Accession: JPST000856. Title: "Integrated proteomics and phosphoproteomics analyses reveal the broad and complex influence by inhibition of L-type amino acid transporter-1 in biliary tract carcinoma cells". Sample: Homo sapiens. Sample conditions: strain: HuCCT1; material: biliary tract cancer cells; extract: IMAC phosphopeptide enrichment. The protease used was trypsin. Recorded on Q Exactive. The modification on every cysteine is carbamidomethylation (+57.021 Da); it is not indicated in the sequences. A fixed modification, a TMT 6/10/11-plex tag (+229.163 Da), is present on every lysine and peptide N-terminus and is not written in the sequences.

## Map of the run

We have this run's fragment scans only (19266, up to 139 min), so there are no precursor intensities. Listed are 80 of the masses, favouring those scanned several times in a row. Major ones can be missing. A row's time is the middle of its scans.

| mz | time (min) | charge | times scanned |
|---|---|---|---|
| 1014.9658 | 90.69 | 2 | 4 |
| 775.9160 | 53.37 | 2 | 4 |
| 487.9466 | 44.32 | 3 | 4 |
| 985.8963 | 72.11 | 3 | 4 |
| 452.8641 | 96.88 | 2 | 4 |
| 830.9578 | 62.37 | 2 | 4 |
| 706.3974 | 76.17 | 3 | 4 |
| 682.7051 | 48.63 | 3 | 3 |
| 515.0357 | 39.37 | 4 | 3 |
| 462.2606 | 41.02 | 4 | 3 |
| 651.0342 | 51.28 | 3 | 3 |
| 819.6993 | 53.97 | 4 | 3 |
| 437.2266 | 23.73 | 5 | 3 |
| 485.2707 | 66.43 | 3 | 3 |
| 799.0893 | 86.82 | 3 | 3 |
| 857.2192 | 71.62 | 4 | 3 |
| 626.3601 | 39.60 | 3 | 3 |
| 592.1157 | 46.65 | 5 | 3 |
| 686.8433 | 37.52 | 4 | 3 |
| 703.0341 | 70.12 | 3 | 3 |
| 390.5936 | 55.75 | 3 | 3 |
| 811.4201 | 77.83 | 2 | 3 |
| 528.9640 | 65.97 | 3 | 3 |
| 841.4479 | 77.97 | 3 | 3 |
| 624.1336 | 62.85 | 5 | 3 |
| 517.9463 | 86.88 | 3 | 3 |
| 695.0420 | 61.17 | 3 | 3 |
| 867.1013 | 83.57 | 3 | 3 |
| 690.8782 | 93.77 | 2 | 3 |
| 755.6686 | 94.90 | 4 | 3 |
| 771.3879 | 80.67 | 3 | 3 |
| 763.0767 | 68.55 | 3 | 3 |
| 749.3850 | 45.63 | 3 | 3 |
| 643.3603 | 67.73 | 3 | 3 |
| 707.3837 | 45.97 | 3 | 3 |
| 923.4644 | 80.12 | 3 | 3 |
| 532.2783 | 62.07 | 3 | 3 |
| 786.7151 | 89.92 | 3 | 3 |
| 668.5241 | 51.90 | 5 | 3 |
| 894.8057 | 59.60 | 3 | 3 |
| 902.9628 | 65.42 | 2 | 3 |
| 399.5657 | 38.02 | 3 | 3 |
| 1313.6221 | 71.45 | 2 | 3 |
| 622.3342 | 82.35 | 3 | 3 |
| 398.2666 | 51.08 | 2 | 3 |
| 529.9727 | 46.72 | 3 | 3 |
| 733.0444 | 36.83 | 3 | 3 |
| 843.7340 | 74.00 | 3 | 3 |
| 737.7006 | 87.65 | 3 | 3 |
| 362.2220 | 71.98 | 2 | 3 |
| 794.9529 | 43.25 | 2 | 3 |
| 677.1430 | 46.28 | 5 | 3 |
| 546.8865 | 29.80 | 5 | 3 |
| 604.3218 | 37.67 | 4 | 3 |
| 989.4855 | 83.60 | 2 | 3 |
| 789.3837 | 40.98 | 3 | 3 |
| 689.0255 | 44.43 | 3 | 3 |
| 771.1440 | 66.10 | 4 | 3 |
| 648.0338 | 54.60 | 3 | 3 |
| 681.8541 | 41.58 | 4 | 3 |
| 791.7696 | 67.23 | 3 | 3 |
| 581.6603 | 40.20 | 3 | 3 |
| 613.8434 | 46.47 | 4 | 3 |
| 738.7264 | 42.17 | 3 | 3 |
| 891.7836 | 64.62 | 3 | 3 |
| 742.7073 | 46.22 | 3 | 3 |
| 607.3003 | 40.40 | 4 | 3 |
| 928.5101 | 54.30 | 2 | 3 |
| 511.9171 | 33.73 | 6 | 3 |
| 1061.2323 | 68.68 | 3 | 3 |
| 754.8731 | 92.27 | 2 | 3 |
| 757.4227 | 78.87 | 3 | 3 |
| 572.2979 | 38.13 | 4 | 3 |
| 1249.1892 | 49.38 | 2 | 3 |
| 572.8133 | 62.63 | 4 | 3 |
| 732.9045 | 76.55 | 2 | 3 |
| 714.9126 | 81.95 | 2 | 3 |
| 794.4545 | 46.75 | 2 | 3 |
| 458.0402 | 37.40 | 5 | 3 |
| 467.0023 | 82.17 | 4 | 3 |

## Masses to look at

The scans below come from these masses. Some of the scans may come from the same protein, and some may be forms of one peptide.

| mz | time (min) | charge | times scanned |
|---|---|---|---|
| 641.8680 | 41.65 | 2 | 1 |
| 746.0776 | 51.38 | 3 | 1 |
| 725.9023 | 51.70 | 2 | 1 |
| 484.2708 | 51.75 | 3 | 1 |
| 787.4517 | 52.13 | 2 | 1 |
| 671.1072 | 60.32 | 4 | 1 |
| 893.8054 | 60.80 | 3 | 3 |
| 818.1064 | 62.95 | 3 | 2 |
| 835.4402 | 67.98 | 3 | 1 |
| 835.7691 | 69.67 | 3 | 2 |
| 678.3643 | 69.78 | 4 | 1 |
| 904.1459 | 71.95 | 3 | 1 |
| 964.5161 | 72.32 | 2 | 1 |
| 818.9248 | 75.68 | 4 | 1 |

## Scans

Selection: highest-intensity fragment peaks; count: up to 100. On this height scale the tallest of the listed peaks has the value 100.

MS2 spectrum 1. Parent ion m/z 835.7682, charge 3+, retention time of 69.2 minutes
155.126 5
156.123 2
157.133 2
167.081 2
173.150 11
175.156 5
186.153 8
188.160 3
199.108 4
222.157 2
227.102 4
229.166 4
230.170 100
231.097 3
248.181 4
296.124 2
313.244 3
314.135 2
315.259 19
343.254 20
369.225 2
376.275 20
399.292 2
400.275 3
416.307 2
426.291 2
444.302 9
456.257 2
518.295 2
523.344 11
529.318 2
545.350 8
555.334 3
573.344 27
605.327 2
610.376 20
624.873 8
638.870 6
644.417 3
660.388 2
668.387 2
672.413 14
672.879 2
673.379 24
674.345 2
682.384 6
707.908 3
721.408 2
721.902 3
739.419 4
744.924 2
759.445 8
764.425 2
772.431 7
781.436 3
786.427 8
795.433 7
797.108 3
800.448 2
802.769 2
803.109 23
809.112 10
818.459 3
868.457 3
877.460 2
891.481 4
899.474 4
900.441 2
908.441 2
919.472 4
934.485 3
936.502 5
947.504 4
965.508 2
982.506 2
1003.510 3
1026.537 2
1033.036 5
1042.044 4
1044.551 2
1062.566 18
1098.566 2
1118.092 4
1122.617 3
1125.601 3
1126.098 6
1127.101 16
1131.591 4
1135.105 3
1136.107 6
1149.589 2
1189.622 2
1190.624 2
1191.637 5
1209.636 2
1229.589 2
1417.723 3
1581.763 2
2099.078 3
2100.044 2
Labelled peaks:
m/z 376.275: y1+
m/z 523.344: y2+
m/z 610.376: y3+
m/z 739.419: y4+
m/z 965.508: y6+
m/z 1062.566: y7+
m/z 343.254: b1+
m/z 444.302: b2+
m/z 573.344: b3+
m/z 672.413: b4+
m/z 759.445: b5+
m/z 919.472: b6+
m/z 638.870: b7++
m/z 721.408: y4-H2O+
m/z 818.459: y5-H2O+
m/z 947.504: y6-H2O+
m/z 1044.551: y7-H2O+
m/z 1131.591: y8-H3PO4+
m/z 744.924: y9-H3PO4++
m/z 868.457: y11-H3PO4++
m/z 908.441: y11-H2O++
m/z 982.506: y13-H3PO4++
m/z 1033.036: y14-H3PO4++
m/z 426.291: b2-H2O+
m/z 555.334: b3-H2O+
m/z 673.379: b8-H3PO4++
m/z 721.902: b9-H3PO4++
m/z 786.427: b10-H3PO4++
m/z 899.474: b12-H3PO4++
m/z 315.259: a1+
m/z 416.307: a2+
m/z 545.350: a3+
m/z 644.417: a4+
m/z 891.481: a6+
m/z 803.109: precursor-H3PO4+++
m/z 199.108: internal PQ[Deamidated]-CO
m/z 227.102: internal PQ[Deamidated]
m/z 231.097: internal TE
m/z 296.124: internal PES-H2O
m/z 314.135: internal PES
m/z 518.295: internal CK
m/z 605.327: internal SCK
m/z 230.170: whole tag
Sequence: ITEVSCKS[Phospho]PQ[Deamidated]PESFK - probable, 90%
From: Proliferation marker protein Ki-67 (MKI67, P46013)

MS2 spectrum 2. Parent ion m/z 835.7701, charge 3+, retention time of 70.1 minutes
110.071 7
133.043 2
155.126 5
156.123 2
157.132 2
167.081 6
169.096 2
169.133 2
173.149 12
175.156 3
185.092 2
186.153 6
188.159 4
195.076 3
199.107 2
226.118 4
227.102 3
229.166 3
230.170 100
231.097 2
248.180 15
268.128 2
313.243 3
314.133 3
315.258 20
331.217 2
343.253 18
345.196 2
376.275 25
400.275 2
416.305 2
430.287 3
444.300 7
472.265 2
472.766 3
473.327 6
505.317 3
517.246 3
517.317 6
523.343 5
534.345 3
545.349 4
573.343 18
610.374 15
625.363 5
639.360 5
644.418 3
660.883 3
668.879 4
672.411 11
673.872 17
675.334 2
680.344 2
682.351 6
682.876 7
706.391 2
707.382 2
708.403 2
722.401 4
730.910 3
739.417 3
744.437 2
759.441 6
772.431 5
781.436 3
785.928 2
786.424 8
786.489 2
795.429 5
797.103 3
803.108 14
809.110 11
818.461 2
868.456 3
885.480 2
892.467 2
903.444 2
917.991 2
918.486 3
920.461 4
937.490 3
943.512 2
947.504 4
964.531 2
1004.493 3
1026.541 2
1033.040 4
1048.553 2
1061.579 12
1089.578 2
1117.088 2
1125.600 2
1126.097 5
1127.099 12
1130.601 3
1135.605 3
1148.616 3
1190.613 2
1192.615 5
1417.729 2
Labelled peaks:
m/z 376.275: y1+
m/z 523.343: y2+
m/z 610.374: y3+
m/z 739.417: y4+
m/z 964.531: y6+
m/z 1061.579: y7+
m/z 343.253: b1+
m/z 444.300: b2+
m/z 573.343: b3+
m/z 672.411: b4+
m/z 759.441: b5+
m/z 818.461: y5-H2O+
m/z 947.504: y6-NH3+
m/z 1130.601: y8-H3PO4+
m/z 744.437: y9-H3PO4++
m/z 785.928: b10-H3PO4++
m/z 315.258: a1+
m/z 416.305: a2+
m/z 545.349: a3+
m/z 644.418: a4+
m/z 314.133: internal PES
m/z 133.043: Imm-C(cam)
m/z 230.170: whole tag
m/z 786.424: b10-H3PO4++ M+1
Sequence: ITEVSCKS[Phospho]PQPESFK as its M+1 isotope - confident, 98%
From: Proliferation marker protein Ki-67 (MKI67, P46013)

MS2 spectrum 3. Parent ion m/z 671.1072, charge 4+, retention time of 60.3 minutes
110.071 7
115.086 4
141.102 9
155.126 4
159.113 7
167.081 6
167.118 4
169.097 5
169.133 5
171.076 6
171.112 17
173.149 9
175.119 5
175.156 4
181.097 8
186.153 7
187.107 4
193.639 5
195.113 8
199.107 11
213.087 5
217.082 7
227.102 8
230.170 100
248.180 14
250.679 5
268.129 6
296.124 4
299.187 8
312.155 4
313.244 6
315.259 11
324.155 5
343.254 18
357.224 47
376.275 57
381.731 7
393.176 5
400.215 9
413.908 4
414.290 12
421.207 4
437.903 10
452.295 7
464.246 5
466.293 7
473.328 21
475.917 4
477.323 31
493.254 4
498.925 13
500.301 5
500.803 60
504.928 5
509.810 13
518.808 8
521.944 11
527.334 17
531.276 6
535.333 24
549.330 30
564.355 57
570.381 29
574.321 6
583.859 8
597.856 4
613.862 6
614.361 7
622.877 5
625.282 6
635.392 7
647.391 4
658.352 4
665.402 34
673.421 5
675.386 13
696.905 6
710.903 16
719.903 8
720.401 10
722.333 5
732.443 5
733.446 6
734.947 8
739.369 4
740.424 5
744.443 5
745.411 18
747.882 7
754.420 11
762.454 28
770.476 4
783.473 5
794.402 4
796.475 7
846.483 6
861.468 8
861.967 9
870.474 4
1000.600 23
Labelled peaks:
m/z 376.275: y1+
m/z 477.323: y2+
m/z 564.355: y3+
m/z 635.392: y4+
m/z 732.443: y5+
m/z 343.254: b1+
m/z 414.290: b2+
m/z 574.321: b3+
m/z 466.293: b4++
m/z 1000.600: b5-H3PO4+
m/z 500.803: b5-H3PO4++
m/z 549.330: b6-H3PO4++
m/z 315.259: a1+
m/z 312.155: internal DPV
m/z 625.282: internal PDPVDT
m/z 230.170: whole tag
m/z 733.446: y5+ M+1
Sequence: IACKS[Phospho]PQPDPVDTPASTK as its M+2 isotope - probable, 95%
From: Proliferation marker protein Ki-67 (MKI67, P46013)

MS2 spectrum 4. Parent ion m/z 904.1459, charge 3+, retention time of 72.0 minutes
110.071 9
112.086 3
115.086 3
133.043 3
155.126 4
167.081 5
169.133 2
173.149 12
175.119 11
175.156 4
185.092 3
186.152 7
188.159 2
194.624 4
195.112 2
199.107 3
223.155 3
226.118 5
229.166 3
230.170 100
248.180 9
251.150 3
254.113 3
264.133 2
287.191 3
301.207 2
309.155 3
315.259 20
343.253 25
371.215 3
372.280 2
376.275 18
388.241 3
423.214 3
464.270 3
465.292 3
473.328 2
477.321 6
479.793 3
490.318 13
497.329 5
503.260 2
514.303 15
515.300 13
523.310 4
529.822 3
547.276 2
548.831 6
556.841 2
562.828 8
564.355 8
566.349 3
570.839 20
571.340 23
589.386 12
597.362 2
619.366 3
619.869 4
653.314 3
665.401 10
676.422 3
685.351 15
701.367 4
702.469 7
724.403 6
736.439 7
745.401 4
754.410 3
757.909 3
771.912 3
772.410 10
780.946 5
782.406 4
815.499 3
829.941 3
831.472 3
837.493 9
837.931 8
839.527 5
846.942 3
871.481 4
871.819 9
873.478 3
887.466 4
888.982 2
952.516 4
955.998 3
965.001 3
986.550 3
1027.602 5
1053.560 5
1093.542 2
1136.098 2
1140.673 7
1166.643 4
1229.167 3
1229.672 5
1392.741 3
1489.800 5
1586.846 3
Labelled peaks:
m/z 376.275: y1+
m/z 477.321: y2+
m/z 564.355: y3+
m/z 665.401: y4+
m/z 736.439: y5+
m/z 837.493: y6+
m/z 952.516: y7+
m/z 1053.560: y8+
m/z 1166.643: y9+
m/z 1392.741: y11+
m/z 1489.800: y12+
m/z 745.401: y12++
m/z 1586.846: y13+
m/z 343.253: b1+
m/z 315.259: a1+
m/z 871.481: precursor-H3PO4+++
m/z 653.314: internal PPELTD
m/z 133.043: Imm-C(cam)
m/z 230.170: whole tag
m/z 871.819: precursor-H3PO4+++ M+1
Sequence: IPCKS[Phospho]PPPELTDTATSTK - confident, 99%
From: Proliferation marker protein Ki-67 (MKI67, P46013)

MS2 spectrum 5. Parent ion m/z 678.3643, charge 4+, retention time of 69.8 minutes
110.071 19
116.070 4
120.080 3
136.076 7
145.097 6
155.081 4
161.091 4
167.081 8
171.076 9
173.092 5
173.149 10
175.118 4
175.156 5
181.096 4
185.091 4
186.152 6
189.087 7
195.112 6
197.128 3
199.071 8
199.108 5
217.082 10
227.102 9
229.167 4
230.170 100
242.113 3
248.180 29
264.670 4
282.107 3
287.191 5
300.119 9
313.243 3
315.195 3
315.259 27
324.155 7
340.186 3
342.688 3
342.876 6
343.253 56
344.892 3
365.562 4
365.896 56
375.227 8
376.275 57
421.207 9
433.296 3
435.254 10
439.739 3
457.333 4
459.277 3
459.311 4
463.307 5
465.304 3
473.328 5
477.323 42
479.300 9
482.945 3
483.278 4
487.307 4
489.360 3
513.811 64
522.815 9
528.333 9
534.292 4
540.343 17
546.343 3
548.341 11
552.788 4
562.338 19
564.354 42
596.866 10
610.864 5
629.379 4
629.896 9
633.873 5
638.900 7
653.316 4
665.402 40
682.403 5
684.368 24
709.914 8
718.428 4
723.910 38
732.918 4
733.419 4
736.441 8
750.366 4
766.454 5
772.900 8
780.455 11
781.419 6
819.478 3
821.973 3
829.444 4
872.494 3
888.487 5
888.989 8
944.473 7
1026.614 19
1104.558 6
Same neutral mass as scan 4, in a different charge state, but 2 min earlier. Shared peaks include scan 4's b1+, y1+, y2+, y3+, y4+ and y5+.
Labelled peaks:
m/z 376.275: y1+
m/z 477.323: y2+
m/z 564.354: y3+
m/z 665.402: y4+
m/z 736.441: y5+
m/z 343.253: b1+
m/z 479.300: b4++
m/z 772.900: b9++
m/z 829.444: b10++
m/z 459.311: y2-H2O+
m/z 546.343: y3-H2O+
m/z 718.428: y5-H2O+
m/z 819.478: y6-H2O+
m/z 1026.614: b5-H3PO4+
m/z 513.811: b5-H3PO4++
m/z 562.338: b6-H3PO4++
m/z 610.864: b7-H3PO4++
m/z 723.910: b9-H3PO4++
m/z 780.455: b10-H3PO4++
m/z 888.487: b12-H3PO4++
m/z 315.259: a1+
m/z 145.097: internal TA-CO
m/z 155.081: internal TA-H2O
m/z 161.091: internal TS-CO
m/z 171.076: internal TS-H2O
m/z 173.092: internal TA
m/z 189.087: internal TS
m/z 195.112: internal PP
m/z 199.071: internal TD-H2O
m/z 199.108: internal PE-CO
m/z 217.082: internal TD
m/z 227.102: internal PE
m/z 324.155: internal PPE
m/z 340.186: internal PEL
m/z 421.207: internal PPPE
m/z 534.292: internal PPPEL
m/z 653.316: internal PPELTD
m/z 230.170: whole tag
m/z 888.989: b12-H3PO4++ M+1
Sequence: IPCKS[Phospho]PPPELTDTATSTK - confident, 99%
From: Proliferation marker protein Ki-67 (MKI67, P46013)

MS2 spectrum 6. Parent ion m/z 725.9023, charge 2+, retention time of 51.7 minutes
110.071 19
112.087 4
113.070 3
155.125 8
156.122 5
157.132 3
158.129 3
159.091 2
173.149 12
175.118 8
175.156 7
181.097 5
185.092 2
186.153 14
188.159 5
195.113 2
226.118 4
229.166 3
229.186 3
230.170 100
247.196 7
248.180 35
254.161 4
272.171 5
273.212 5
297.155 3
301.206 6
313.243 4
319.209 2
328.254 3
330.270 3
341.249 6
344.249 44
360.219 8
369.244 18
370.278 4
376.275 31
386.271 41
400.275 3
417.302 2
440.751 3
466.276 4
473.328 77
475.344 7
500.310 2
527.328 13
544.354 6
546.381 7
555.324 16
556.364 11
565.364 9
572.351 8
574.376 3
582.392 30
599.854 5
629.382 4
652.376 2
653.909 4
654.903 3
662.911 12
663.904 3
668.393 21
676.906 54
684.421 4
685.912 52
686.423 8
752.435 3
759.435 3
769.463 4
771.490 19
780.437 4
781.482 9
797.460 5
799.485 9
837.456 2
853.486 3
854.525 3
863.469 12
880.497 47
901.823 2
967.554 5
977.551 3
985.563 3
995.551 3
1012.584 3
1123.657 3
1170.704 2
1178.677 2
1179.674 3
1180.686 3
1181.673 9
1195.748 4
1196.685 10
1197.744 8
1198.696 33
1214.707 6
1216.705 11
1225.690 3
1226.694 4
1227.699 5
Labelled peaks:
m/z 376.275: y1+
m/z 473.328: y2+
m/z 386.271: b1+
m/z 572.351: b2+
m/z 797.460: b4+
m/z 556.364: y3-H3PO4+
m/z 684.421: y4-H3PO4+
m/z 781.482: y5-H3PO4+
m/z 967.554: y6-H3PO4+
m/z 555.324: b2-NH3+
m/z 652.376: b3-NH3+
m/z 780.437: b4-NH3+
m/z 880.497: b5-H3PO4+
m/z 440.751: b5-H3PO4++
m/z 977.551: b6-H3PO4+
m/z 544.354: a2+
m/z 769.463: a4+
m/z 112.087: Imm-R-NH3
m/z 159.091: Imm-W
m/z 230.170: whole tag
Sequence: RWPQT[Phospho]PK - confident, 99%
From: Proliferation marker protein Ki-67 (MKI67, P46013)

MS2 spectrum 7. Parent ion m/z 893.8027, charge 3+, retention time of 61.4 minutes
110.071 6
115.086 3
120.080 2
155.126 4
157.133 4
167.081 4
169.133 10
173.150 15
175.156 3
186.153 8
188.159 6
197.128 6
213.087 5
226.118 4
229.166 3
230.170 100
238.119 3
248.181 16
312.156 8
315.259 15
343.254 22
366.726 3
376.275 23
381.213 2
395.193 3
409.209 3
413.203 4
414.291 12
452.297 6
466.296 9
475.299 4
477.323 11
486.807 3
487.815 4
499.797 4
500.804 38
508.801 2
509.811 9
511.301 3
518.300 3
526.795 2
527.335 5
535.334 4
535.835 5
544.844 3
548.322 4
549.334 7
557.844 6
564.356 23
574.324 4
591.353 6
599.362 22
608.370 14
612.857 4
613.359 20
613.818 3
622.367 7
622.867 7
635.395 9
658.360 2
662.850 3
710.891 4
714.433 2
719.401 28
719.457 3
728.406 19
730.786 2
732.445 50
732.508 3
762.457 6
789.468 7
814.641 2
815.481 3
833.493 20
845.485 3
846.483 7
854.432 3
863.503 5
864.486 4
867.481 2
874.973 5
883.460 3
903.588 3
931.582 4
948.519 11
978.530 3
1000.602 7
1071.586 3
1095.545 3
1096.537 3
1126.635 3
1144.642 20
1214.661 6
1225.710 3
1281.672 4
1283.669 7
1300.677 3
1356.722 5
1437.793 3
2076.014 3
Labelled peaks:
m/z 376.275: y1+
m/z 477.323: y2+
m/z 564.356: y3+
m/z 635.395: y4+
m/z 732.445: y5+
m/z 366.726: y5++
m/z 833.493: y6+
m/z 948.519: y7+
m/z 1144.642: y9+
m/z 1356.722: y11+
m/z 343.254: b1+
m/z 414.291: b2+
m/z 574.324: b3+
m/z 931.582: b4+
m/z 466.296: b4++
m/z 714.433: y5-H2O+
m/z 815.481: y6-H2O+
m/z 1126.635: y9-H2O+
m/z 1000.602: b5-H3PO4+
m/z 500.804: b5-H3PO4++
m/z 549.334: b6-H3PO4++
m/z 1225.710: b7-H3PO4+
m/z 613.359: b7-H3PO4++
m/z 1437.793: b9-H3PO4+
m/z 719.401: b9-H3PO4++
m/z 874.973: b12-H3PO4++
m/z 315.259: a1+
m/z 903.588: a4+
m/z 169.133: internal PV-CO
m/z 197.128: internal PV
m/z 213.087: internal PD
m/z 226.118: internal PQ
m/z 312.156: internal DPV
m/z 409.209: internal PDPV
m/z 413.203: internal PVDT
m/z 518.300: internal CK
m/z 230.170: whole tag
Sequence: IACKS[Phospho]PQPDPVDTPASTK - confident, 99%
From: Proliferation marker protein Ki-67 (MKI67, P46013)

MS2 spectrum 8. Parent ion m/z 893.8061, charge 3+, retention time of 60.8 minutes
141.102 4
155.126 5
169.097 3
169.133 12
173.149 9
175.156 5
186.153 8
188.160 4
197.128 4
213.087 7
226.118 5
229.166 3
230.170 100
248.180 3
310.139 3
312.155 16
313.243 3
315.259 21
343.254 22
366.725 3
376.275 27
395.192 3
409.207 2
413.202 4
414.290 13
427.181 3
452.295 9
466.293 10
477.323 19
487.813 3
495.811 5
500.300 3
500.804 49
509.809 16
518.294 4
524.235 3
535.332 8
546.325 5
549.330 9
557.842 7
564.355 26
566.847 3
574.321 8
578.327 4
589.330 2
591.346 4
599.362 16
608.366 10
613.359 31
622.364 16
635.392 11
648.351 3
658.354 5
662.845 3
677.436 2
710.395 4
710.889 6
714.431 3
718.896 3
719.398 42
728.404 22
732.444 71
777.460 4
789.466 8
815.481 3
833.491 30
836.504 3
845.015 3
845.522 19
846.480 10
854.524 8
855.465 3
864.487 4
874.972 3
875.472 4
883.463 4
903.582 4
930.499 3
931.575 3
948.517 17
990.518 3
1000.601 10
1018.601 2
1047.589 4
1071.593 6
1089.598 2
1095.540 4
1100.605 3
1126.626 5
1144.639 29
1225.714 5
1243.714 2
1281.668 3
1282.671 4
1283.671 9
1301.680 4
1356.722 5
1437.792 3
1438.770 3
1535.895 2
The same precursor as scan 7. The peaks in common include scan 7's y3+, y4+, y5+, y5++, y6+, y7+, y9+ and y11+.
Labelled peaks:
m/z 376.275: y1+
m/z 477.323: y2+
m/z 564.355: y3+
m/z 635.392: y4+
m/z 732.444: y5+
m/z 366.725: y5++
m/z 833.491: y6+
m/z 948.517: y7+
m/z 1047.589: y8+
m/z 1144.639: y9+
m/z 1356.722: y11+
m/z 343.254: b1+
m/z 414.290: b2+
m/z 574.321: b3+
m/z 931.575: b4+
m/z 466.293: b4++
m/z 714.431: y5-H2O+
m/z 815.481: y6-H2O+
m/z 930.499: y7-H2O+
m/z 1126.626: y9-H2O+
m/z 1000.601: b5-H3PO4+
m/z 500.804: b5-H3PO4++
m/z 549.330: b6-H3PO4++
m/z 1225.714: b7-H3PO4+
m/z 613.359: b7-H3PO4++
m/z 1437.792: b9-H3PO4+
m/z 719.398: b9-H3PO4++
m/z 874.972: b12-H3PO4++
m/z 315.259: a1+
m/z 546.325: a3+
m/z 903.582: a4+
m/z 141.102: internal PA-CO
m/z 169.097: internal PA
m/z 169.133: internal PV-CO
m/z 197.128: internal PV
m/z 213.087: internal PD
m/z 226.118: internal PQ
m/z 310.139: internal PDP
m/z 312.155: internal DPV
m/z 409.207: internal PDPV
m/z 413.202: internal PVDT
m/z 427.181: internal DPVD
m/z 518.294: internal CK
m/z 524.235: internal PDPVD
m/z 589.330: internal ACK
m/z 230.170: whole tag
m/z 875.472: b12-H3PO4++ M+1
Sequence: IACKS[Phospho]PQPDPVDTPASTK - confident, 99%
From: Proliferation marker protein Ki-67 (MKI67, P46013)

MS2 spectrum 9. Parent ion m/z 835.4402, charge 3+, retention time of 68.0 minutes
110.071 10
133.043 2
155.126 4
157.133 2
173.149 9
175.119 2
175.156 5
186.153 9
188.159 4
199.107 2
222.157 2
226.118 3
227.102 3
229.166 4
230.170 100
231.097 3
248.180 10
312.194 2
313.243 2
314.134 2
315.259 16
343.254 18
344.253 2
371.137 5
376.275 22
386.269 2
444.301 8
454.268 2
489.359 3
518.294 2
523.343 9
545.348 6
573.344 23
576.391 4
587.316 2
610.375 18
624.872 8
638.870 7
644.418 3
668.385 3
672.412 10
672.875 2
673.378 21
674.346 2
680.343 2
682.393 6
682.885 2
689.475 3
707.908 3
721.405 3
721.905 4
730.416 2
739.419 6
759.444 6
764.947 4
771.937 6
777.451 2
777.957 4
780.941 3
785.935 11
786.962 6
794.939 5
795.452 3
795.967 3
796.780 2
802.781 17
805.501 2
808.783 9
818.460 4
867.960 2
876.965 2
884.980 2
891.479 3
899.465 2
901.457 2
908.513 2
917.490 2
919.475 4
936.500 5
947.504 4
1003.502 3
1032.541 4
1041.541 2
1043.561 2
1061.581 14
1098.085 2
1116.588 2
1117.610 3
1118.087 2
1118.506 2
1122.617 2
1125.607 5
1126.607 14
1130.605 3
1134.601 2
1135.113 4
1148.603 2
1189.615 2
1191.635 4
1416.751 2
Relative to scan 1, the neutral mass is about 0.98 Da lighter. The peaks in common include scan 1's b4+, b5+, b6+, b7++, y1+, y2+, y3+ and y4+. Shifted by that mass: scan 1's y7+ to 1061.581.
Labelled peaks:
m/z 376.275: y1+
m/z 523.343: y2+
m/z 610.375: y3+
m/z 739.419: y4+
m/z 1061.581: y7+
m/z 343.254: b1+
m/z 444.301: b2+
m/z 573.344: b3+
m/z 672.412: b4+
m/z 759.444: b5+
m/z 919.475: b6+
m/z 638.870: b7++
m/z 721.405: y4-H2O+
m/z 818.460: y5-H2O+
m/z 947.504: y6-NH3+
m/z 1130.605: y8-H3PO4+
m/z 867.960: y11-H3PO4++
m/z 1032.541: y14-H3PO4++
m/z 901.457: b6-H2O+
m/z 673.378: b8-H3PO4++
m/z 721.905: b9-H3PO4++
m/z 785.935: b10-H3PO4++
m/z 315.259: a1+
m/z 545.348: a3+
m/z 644.418: a4+
m/z 891.479: a6+
m/z 802.781: precursor-H3PO4+++
m/z 199.107: internal PE-CO
m/z 226.118: internal PQ
m/z 227.102: internal PE
m/z 231.097: internal TE
m/z 314.134: internal PES
m/z 518.294: internal CK
m/z 133.043: Imm-C(cam)
m/z 230.170: whole tag
Sequence: ITEVSCKS[Phospho]PQPESFK - confident, 99%
From: Proliferation marker protein Ki-67 (MKI67, P46013)

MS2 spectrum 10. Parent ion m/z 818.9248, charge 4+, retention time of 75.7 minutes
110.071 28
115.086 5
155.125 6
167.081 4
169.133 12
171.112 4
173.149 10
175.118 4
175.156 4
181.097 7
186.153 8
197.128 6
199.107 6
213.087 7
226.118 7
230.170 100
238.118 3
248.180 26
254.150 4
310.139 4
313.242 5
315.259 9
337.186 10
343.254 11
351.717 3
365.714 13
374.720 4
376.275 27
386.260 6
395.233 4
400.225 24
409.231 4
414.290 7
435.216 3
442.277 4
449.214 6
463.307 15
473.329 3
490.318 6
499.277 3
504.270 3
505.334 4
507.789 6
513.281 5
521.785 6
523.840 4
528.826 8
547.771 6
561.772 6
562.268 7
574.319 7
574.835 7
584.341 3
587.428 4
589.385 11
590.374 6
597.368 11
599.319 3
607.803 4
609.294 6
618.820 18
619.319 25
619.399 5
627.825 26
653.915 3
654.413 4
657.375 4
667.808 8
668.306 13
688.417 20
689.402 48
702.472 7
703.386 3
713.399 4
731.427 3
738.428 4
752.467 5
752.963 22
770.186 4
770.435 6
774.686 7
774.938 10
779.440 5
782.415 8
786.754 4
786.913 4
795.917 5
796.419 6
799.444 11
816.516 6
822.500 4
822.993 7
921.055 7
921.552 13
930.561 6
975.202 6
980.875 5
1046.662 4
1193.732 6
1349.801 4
Labelled peaks:
m/z 376.275: y1+
m/z 463.307: y2+
m/z 688.417: y4+
m/z 752.467: y9++
m/z 343.254: b1+
m/z 414.290: b2+
m/z 574.319: b3+
m/z 365.714: b4++
m/z 449.214: b5++
m/z 561.772: b7++
m/z 667.808: b9++
m/z 822.500: y11-H3PO4++
m/z 713.399: b4-NH3+
m/z 799.444: b5-H3PO4+
m/z 400.225: b5-H3PO4++
m/z 618.820: b9-H3PO4++
m/z 315.259: a1+
m/z 254.150: internal PVG
m/z 310.139: internal PDP
m/z 816.516: internal PTIFK
m/z 230.170: whole tag
m/z 619.319: b9-H3PO4++ M+1
m/z 668.306: b9++ M+1
m/z 752.963: y9++ M+1
Sequence: IACRS[Phospho]PQPDPVGT[Phospho]PTIFKPQSK as its M+1 isotope - probable, 85%; or IACRS[Phospho]PQPDPVGTPT[Phospho]IFKPQSK as its M+1 isotope - unlikely, 10%
The site of the modification is ambiguous.
From: Proliferation marker protein Ki-67 (MKI67, P46013)

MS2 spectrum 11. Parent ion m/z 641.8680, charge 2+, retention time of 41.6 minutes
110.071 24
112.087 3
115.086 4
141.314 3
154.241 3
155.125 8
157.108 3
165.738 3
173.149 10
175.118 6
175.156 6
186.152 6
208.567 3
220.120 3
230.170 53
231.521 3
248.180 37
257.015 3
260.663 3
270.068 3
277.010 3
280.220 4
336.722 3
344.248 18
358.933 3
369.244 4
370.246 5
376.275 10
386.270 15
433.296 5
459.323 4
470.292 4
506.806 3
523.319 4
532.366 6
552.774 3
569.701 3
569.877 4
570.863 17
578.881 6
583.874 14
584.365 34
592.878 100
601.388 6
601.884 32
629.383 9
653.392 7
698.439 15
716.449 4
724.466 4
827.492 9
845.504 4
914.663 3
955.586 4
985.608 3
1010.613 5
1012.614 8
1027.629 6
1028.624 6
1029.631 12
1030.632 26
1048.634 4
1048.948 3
Labelled peaks:
m/z 376.275: y1+
m/z 433.296: y2+
m/z 532.366: y3+
m/z 386.270: b1+
m/z 584.365: b3+
m/z 601.388: y4-H3PO4+
m/z 698.439: y5-H3PO4+
m/z 470.292: b2-NH3+
m/z 653.392: b4-H3PO4+
m/z 459.323: a2+
m/z 592.878: precursor-H3PO4++
m/z 112.087: Imm-R-NH3
m/z 230.170: whole tag
Sequence: RTPS[Phospho]VGK - probable, 90%; or RT[Phospho]PSVGK - unlikely, 10%
The site of the modification is ambiguous.
From: Proliferation marker protein Ki-67 (MKI67, P46013)

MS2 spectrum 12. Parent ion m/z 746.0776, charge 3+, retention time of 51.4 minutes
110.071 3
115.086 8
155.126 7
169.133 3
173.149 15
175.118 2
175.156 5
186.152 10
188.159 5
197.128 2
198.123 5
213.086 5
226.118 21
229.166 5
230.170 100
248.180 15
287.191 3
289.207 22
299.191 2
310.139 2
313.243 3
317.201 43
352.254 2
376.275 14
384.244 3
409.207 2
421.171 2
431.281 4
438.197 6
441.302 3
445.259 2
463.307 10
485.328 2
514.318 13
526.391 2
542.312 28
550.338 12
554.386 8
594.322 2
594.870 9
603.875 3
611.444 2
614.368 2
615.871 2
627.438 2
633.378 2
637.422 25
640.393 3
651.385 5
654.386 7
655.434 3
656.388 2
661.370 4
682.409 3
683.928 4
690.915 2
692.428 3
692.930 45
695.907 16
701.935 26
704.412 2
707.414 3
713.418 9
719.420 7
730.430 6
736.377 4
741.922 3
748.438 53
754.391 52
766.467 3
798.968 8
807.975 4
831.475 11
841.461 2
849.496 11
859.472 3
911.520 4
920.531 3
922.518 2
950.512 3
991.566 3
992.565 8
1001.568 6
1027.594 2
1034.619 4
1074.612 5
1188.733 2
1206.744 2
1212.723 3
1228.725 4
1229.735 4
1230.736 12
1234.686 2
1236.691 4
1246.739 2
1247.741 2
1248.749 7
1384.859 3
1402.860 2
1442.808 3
Labelled peaks:
m/z 376.275: y1+
m/z 463.307: y2+
m/z 550.338: y3+
m/z 651.385: y4+
m/z 748.438: y5+
m/z 741.922: y9++
m/z 317.201: b1+
m/z 542.312: b3+
m/z 754.391: b5+
m/z 950.512: b7+
m/z 654.386: b8++
m/z 633.378: y4-H2O+
m/z 730.430: y5-H2O+
m/z 831.475: y6-H3PO4+
m/z 1188.733: y7-H3PO4+
m/z 594.870: y7-H3PO4++
m/z 1384.859: y9-H3PO4+
m/z 692.930: y9-H3PO4++
m/z 798.968: y11-H3PO4++
m/z 911.520: y13-H3PO4++
m/z 736.377: b5-H2O+
m/z 695.907: b9-H3PO4++
m/z 289.207: a1+
m/z 514.318: a3+
m/z 922.518: a7+
m/z 713.418: precursor-H3PO4+++
m/z 169.133: internal PV-CO
m/z 197.128: internal PV
m/z 198.123: internal PQ-CO
m/z 213.086: internal PD
m/z 226.118: internal PQ
m/z 310.139: internal PDP
m/z 409.207: internal PDPV
m/z 438.197: internal PQPD
m/z 554.386: internal PVK
m/z 766.467: internal PDPVK
m/z 230.170: whole tag
Sequence: SPQPDPVKT[Phospho]PTSSK - confident, 99%
From: Proliferation marker protein Ki-67 (MKI67, P46013)

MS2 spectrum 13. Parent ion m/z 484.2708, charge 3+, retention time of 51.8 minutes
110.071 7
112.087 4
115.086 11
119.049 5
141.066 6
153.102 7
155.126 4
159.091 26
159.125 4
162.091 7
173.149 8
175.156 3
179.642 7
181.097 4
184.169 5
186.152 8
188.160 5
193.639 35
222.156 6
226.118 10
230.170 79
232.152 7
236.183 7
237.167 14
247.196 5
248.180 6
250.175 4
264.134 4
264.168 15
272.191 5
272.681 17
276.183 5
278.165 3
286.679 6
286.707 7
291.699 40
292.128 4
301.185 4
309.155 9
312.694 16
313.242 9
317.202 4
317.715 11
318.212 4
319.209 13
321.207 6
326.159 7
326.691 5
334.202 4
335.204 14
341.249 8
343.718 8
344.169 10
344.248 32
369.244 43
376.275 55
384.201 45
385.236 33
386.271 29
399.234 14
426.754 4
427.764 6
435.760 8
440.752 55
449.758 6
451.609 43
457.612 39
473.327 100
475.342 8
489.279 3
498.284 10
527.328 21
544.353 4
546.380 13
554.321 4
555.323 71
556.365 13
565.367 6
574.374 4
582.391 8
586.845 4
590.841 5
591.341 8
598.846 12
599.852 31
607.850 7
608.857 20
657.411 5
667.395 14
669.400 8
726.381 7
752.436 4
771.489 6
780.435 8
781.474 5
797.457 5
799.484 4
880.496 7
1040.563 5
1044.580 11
Same neutral mass as scan 6, at another charge and at about the same time. The peaks in common include scan 6's b1+, b4+, y1+ and y2+.
Labelled peaks:
m/z 376.275: y1+
m/z 473.327: y2+
m/z 237.167: y2++
m/z 386.271: b1+
m/z 193.639: b1++
m/z 286.679: b2++
m/z 669.400: b3+
m/z 335.204: b3++
m/z 797.457: b4+
m/z 399.234: b4++
m/z 556.365: y3-H3PO4+
m/z 781.474: y5-H3PO4+
m/z 555.323: b2-NH3+
m/z 278.165: b2-NH3++
m/z 326.691: b3-NH3++
m/z 780.435: b4-NH3+
m/z 880.496: b5-H3PO4+
m/z 440.752: b5-H3PO4++
m/z 489.279: b6-H3PO4++
m/z 544.353: a2+
m/z 451.609: precursor-H3PO4+++
m/z 112.087: Imm-R-NH3
m/z 159.091: Imm-W
m/z 230.170: whole tag
Sequence: RWPQT[Phospho]PK - confident, 99%
From: Proliferation marker protein Ki-67 (MKI67, P46013)

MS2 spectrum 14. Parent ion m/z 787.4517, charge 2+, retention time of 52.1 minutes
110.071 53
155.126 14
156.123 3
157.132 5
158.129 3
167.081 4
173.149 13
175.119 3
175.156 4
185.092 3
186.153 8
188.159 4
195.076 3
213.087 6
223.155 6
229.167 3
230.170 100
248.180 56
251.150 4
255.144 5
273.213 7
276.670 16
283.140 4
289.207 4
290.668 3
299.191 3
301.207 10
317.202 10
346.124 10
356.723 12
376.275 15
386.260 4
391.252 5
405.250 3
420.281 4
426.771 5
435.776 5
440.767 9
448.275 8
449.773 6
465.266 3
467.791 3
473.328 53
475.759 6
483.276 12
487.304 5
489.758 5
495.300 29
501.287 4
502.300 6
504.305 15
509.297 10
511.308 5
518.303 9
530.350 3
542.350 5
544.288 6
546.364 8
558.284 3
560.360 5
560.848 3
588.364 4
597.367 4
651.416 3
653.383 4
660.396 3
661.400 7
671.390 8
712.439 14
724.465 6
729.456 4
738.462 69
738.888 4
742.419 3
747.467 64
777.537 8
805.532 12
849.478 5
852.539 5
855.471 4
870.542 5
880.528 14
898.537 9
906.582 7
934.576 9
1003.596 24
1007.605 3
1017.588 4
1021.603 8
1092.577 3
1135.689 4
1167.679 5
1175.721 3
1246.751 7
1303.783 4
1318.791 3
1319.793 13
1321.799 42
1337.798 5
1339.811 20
Labelled peaks:
m/z 376.275: y1+
m/z 473.328: y2+
m/z 301.207: b1+
m/z 448.275: b2+
m/z 805.532: b3+
m/z 934.576: b4+
m/z 467.791: b4++
m/z 542.350: y3-H3PO4+
m/z 671.390: y4-H3PO4+
m/z 1175.721: y6-H3PO4+
m/z 588.364: y6-H3PO4++
m/z 1003.596: b5-H3PO4+
m/z 502.300: b5-H3PO4++
m/z 273.213: a1+
m/z 420.281: a2+
m/z 777.537: a3+
m/z 906.582: a4+
m/z 738.462: precursor-H3PO4++
m/z 230.170: whole tag
Sequence: AFKES[Phospho]PK - confident, 99%
From: Proliferation marker protein Ki-67 (MKI67, P46013)

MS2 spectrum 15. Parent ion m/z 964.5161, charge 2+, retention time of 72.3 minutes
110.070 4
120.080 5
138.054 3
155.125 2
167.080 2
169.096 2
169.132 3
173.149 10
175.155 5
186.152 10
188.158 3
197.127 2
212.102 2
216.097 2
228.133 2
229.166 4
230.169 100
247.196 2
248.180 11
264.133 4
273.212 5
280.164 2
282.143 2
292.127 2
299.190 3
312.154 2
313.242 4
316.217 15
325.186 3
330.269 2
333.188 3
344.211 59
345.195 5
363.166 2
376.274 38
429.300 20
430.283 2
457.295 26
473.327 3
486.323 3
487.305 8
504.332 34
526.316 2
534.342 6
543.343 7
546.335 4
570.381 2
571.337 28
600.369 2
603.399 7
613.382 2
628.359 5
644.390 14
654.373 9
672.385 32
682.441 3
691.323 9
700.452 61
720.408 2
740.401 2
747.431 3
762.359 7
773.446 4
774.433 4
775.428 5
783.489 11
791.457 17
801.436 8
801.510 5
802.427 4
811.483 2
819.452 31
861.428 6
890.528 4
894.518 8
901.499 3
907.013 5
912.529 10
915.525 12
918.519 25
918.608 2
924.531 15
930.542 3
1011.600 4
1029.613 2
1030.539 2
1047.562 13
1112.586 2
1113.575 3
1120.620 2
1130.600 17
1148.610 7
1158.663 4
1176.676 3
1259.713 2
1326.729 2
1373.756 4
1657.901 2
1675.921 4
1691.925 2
Labelled peaks:
m/z 376.274: y1+
m/z 504.332: y2+
m/z 603.399: y3+
m/z 700.452: y4+
m/z 344.211: b1+
m/z 457.295: b2+
m/z 571.337: b3+
m/z 672.385: b4+
m/z 819.452: b5+
m/z 918.519: b6+
m/z 1047.562: b7+
m/z 486.323: y2-H2O+
m/z 487.305: y2-NH3+
m/z 682.441: y4-H2O+
m/z 783.489: y5-H3PO4+
m/z 912.529: y6-H3PO4+
m/z 1011.600: y7-H3PO4+
m/z 1158.663: y8-H3PO4+
m/z 1259.713: y9-H3PO4+
m/z 1373.756: y10-H3PO4+
m/z 654.373: b4-H2O+
m/z 801.436: b5-H2O+
m/z 802.427: b5-NH3+
m/z 901.499: b6-NH3+
m/z 1030.539: b7-NH3+
m/z 1130.600: b8-H3PO4+
m/z 1326.729: b10-H3PO4+
m/z 316.217: a1+
m/z 429.300: a2+
m/z 543.343: a3+
m/z 644.390: a4+
m/z 791.457: a5+
m/z 890.528: a6+
m/z 915.525: precursor-H3PO4++
m/z 169.132: internal PV-CO
m/z 197.127: internal PV
m/z 216.097: internal NT
m/z 228.133: internal IN
m/z 325.186: internal PVQ
m/z 363.166: internal NTF
m/z 120.080: Imm-F
m/z 230.169: whole tag
Sequence: NINTFVET[Phospho]PVQK - confident, 99%
From: Proliferation marker protein Ki-67 (MKI67, P46013)

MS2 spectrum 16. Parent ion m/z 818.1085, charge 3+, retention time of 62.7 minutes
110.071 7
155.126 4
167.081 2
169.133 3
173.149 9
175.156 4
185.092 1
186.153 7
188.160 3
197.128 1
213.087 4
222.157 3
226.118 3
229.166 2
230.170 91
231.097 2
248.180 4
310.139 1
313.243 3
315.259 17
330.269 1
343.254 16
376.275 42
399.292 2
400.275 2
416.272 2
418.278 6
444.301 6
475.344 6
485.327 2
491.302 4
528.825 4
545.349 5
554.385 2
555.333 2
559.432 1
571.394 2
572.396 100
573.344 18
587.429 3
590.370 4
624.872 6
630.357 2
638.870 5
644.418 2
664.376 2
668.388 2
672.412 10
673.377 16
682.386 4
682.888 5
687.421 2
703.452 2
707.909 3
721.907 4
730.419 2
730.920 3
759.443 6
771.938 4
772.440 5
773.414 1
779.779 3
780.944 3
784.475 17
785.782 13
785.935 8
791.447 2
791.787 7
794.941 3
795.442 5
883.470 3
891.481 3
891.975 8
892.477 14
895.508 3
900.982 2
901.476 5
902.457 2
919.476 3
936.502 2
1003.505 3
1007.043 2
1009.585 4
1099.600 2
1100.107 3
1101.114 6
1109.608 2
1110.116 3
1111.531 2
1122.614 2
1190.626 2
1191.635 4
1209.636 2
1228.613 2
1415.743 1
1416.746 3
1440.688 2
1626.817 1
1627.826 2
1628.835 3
Labelled peaks:
m/z 376.275: y1+
m/z 475.344: y2+
m/z 572.396: y3+
m/z 687.421: y4+
m/z 784.475: y5+
m/z 1009.585: y7+
m/z 343.254: b1+
m/z 444.301: b2+
m/z 573.344: b3+
m/z 672.412: b4+
m/z 759.443: b5+
m/z 919.476: b6+
m/z 638.870: b7++
m/z 554.385: y3-H2O+
m/z 895.508: y6-NH3+
m/z 555.333: b3-H2O+
m/z 630.357: b7-NH3++
m/z 673.377: b8-H3PO4++
m/z 721.907: b9-H3PO4++
m/z 785.935: b10-H3PO4++
m/z 891.975: b12-H3PO4++
m/z 315.259: a1+
m/z 545.349: a3+
m/z 644.418: a4+
m/z 891.481: a6+
m/z 169.133: internal PV-CO
m/z 185.092: internal PD-CO
m/z 197.128: internal PV
m/z 213.087: internal PD
m/z 226.118: internal PQ
m/z 231.097: internal TE
m/z 310.139: internal PDP
m/z 230.170: whole tag
m/z 892.477: b12-H3PO4++ M+1
Sequence: ITEVSCKS[Phospho]PQPDPVK - confident, 99%
From: Proliferation marker protein Ki-67 (MKI67, P46013)

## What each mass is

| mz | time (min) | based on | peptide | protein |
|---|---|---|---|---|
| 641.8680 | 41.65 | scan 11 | RTPS[Phospho]VGK (site uncertain) | MKI67 |
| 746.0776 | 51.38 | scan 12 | SPQPDPVKT[Phospho]PTSSK | MKI67 |
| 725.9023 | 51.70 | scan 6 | RWPQT[Phospho]PK | MKI67 |
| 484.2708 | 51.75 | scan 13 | RWPQT[Phospho]PK | MKI67 |
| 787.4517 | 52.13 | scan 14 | AFKES[Phospho]PK | MKI67 |
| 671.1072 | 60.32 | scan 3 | IACKS[Phospho]PQPDPVDTPASTK as its M+2 isotope | MKI67 |
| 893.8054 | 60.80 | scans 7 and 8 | IACKS[Phospho]PQPDPVDTPASTK | MKI67 |
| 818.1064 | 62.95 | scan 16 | ITEVSCKS[Phospho]PQPDPVK | MKI67 |
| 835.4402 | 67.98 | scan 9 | ITEVSCKS[Phospho]PQPESFK | MKI67 |
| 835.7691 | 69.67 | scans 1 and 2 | ITEVSCKS[Phospho]PQPESFK as its M+1 isotope | MKI67 |
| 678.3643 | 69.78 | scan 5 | IPCKS[Phospho]PPPELTDTATSTK | MKI67 |
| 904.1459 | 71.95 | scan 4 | IPCKS[Phospho]PPPELTDTATSTK | MKI67 |
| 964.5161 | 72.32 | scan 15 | NINTFVET[Phospho]PVQK | MKI67 |
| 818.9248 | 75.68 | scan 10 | IACRS[Phospho]PQPDPVGT[Phospho]PTIFKPQSK as its M+1 isotope (site uncertain) | MKI67 |

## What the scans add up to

- Scans 1, 2, 3, 4, 5, 6, 7, 8, 9, 10, 11, 12, 13, 14, 15 and 16: 10 peptides of Proliferation marker protein Ki-67 (MKI67, P46013). These scans cover residues 1976-1996, 2219-2240, 2258-2264, 2301-2307, 2340-2357, 2399-2410, 2459-2473, 2524-2530 and 2584-2601 of its 3256 residues.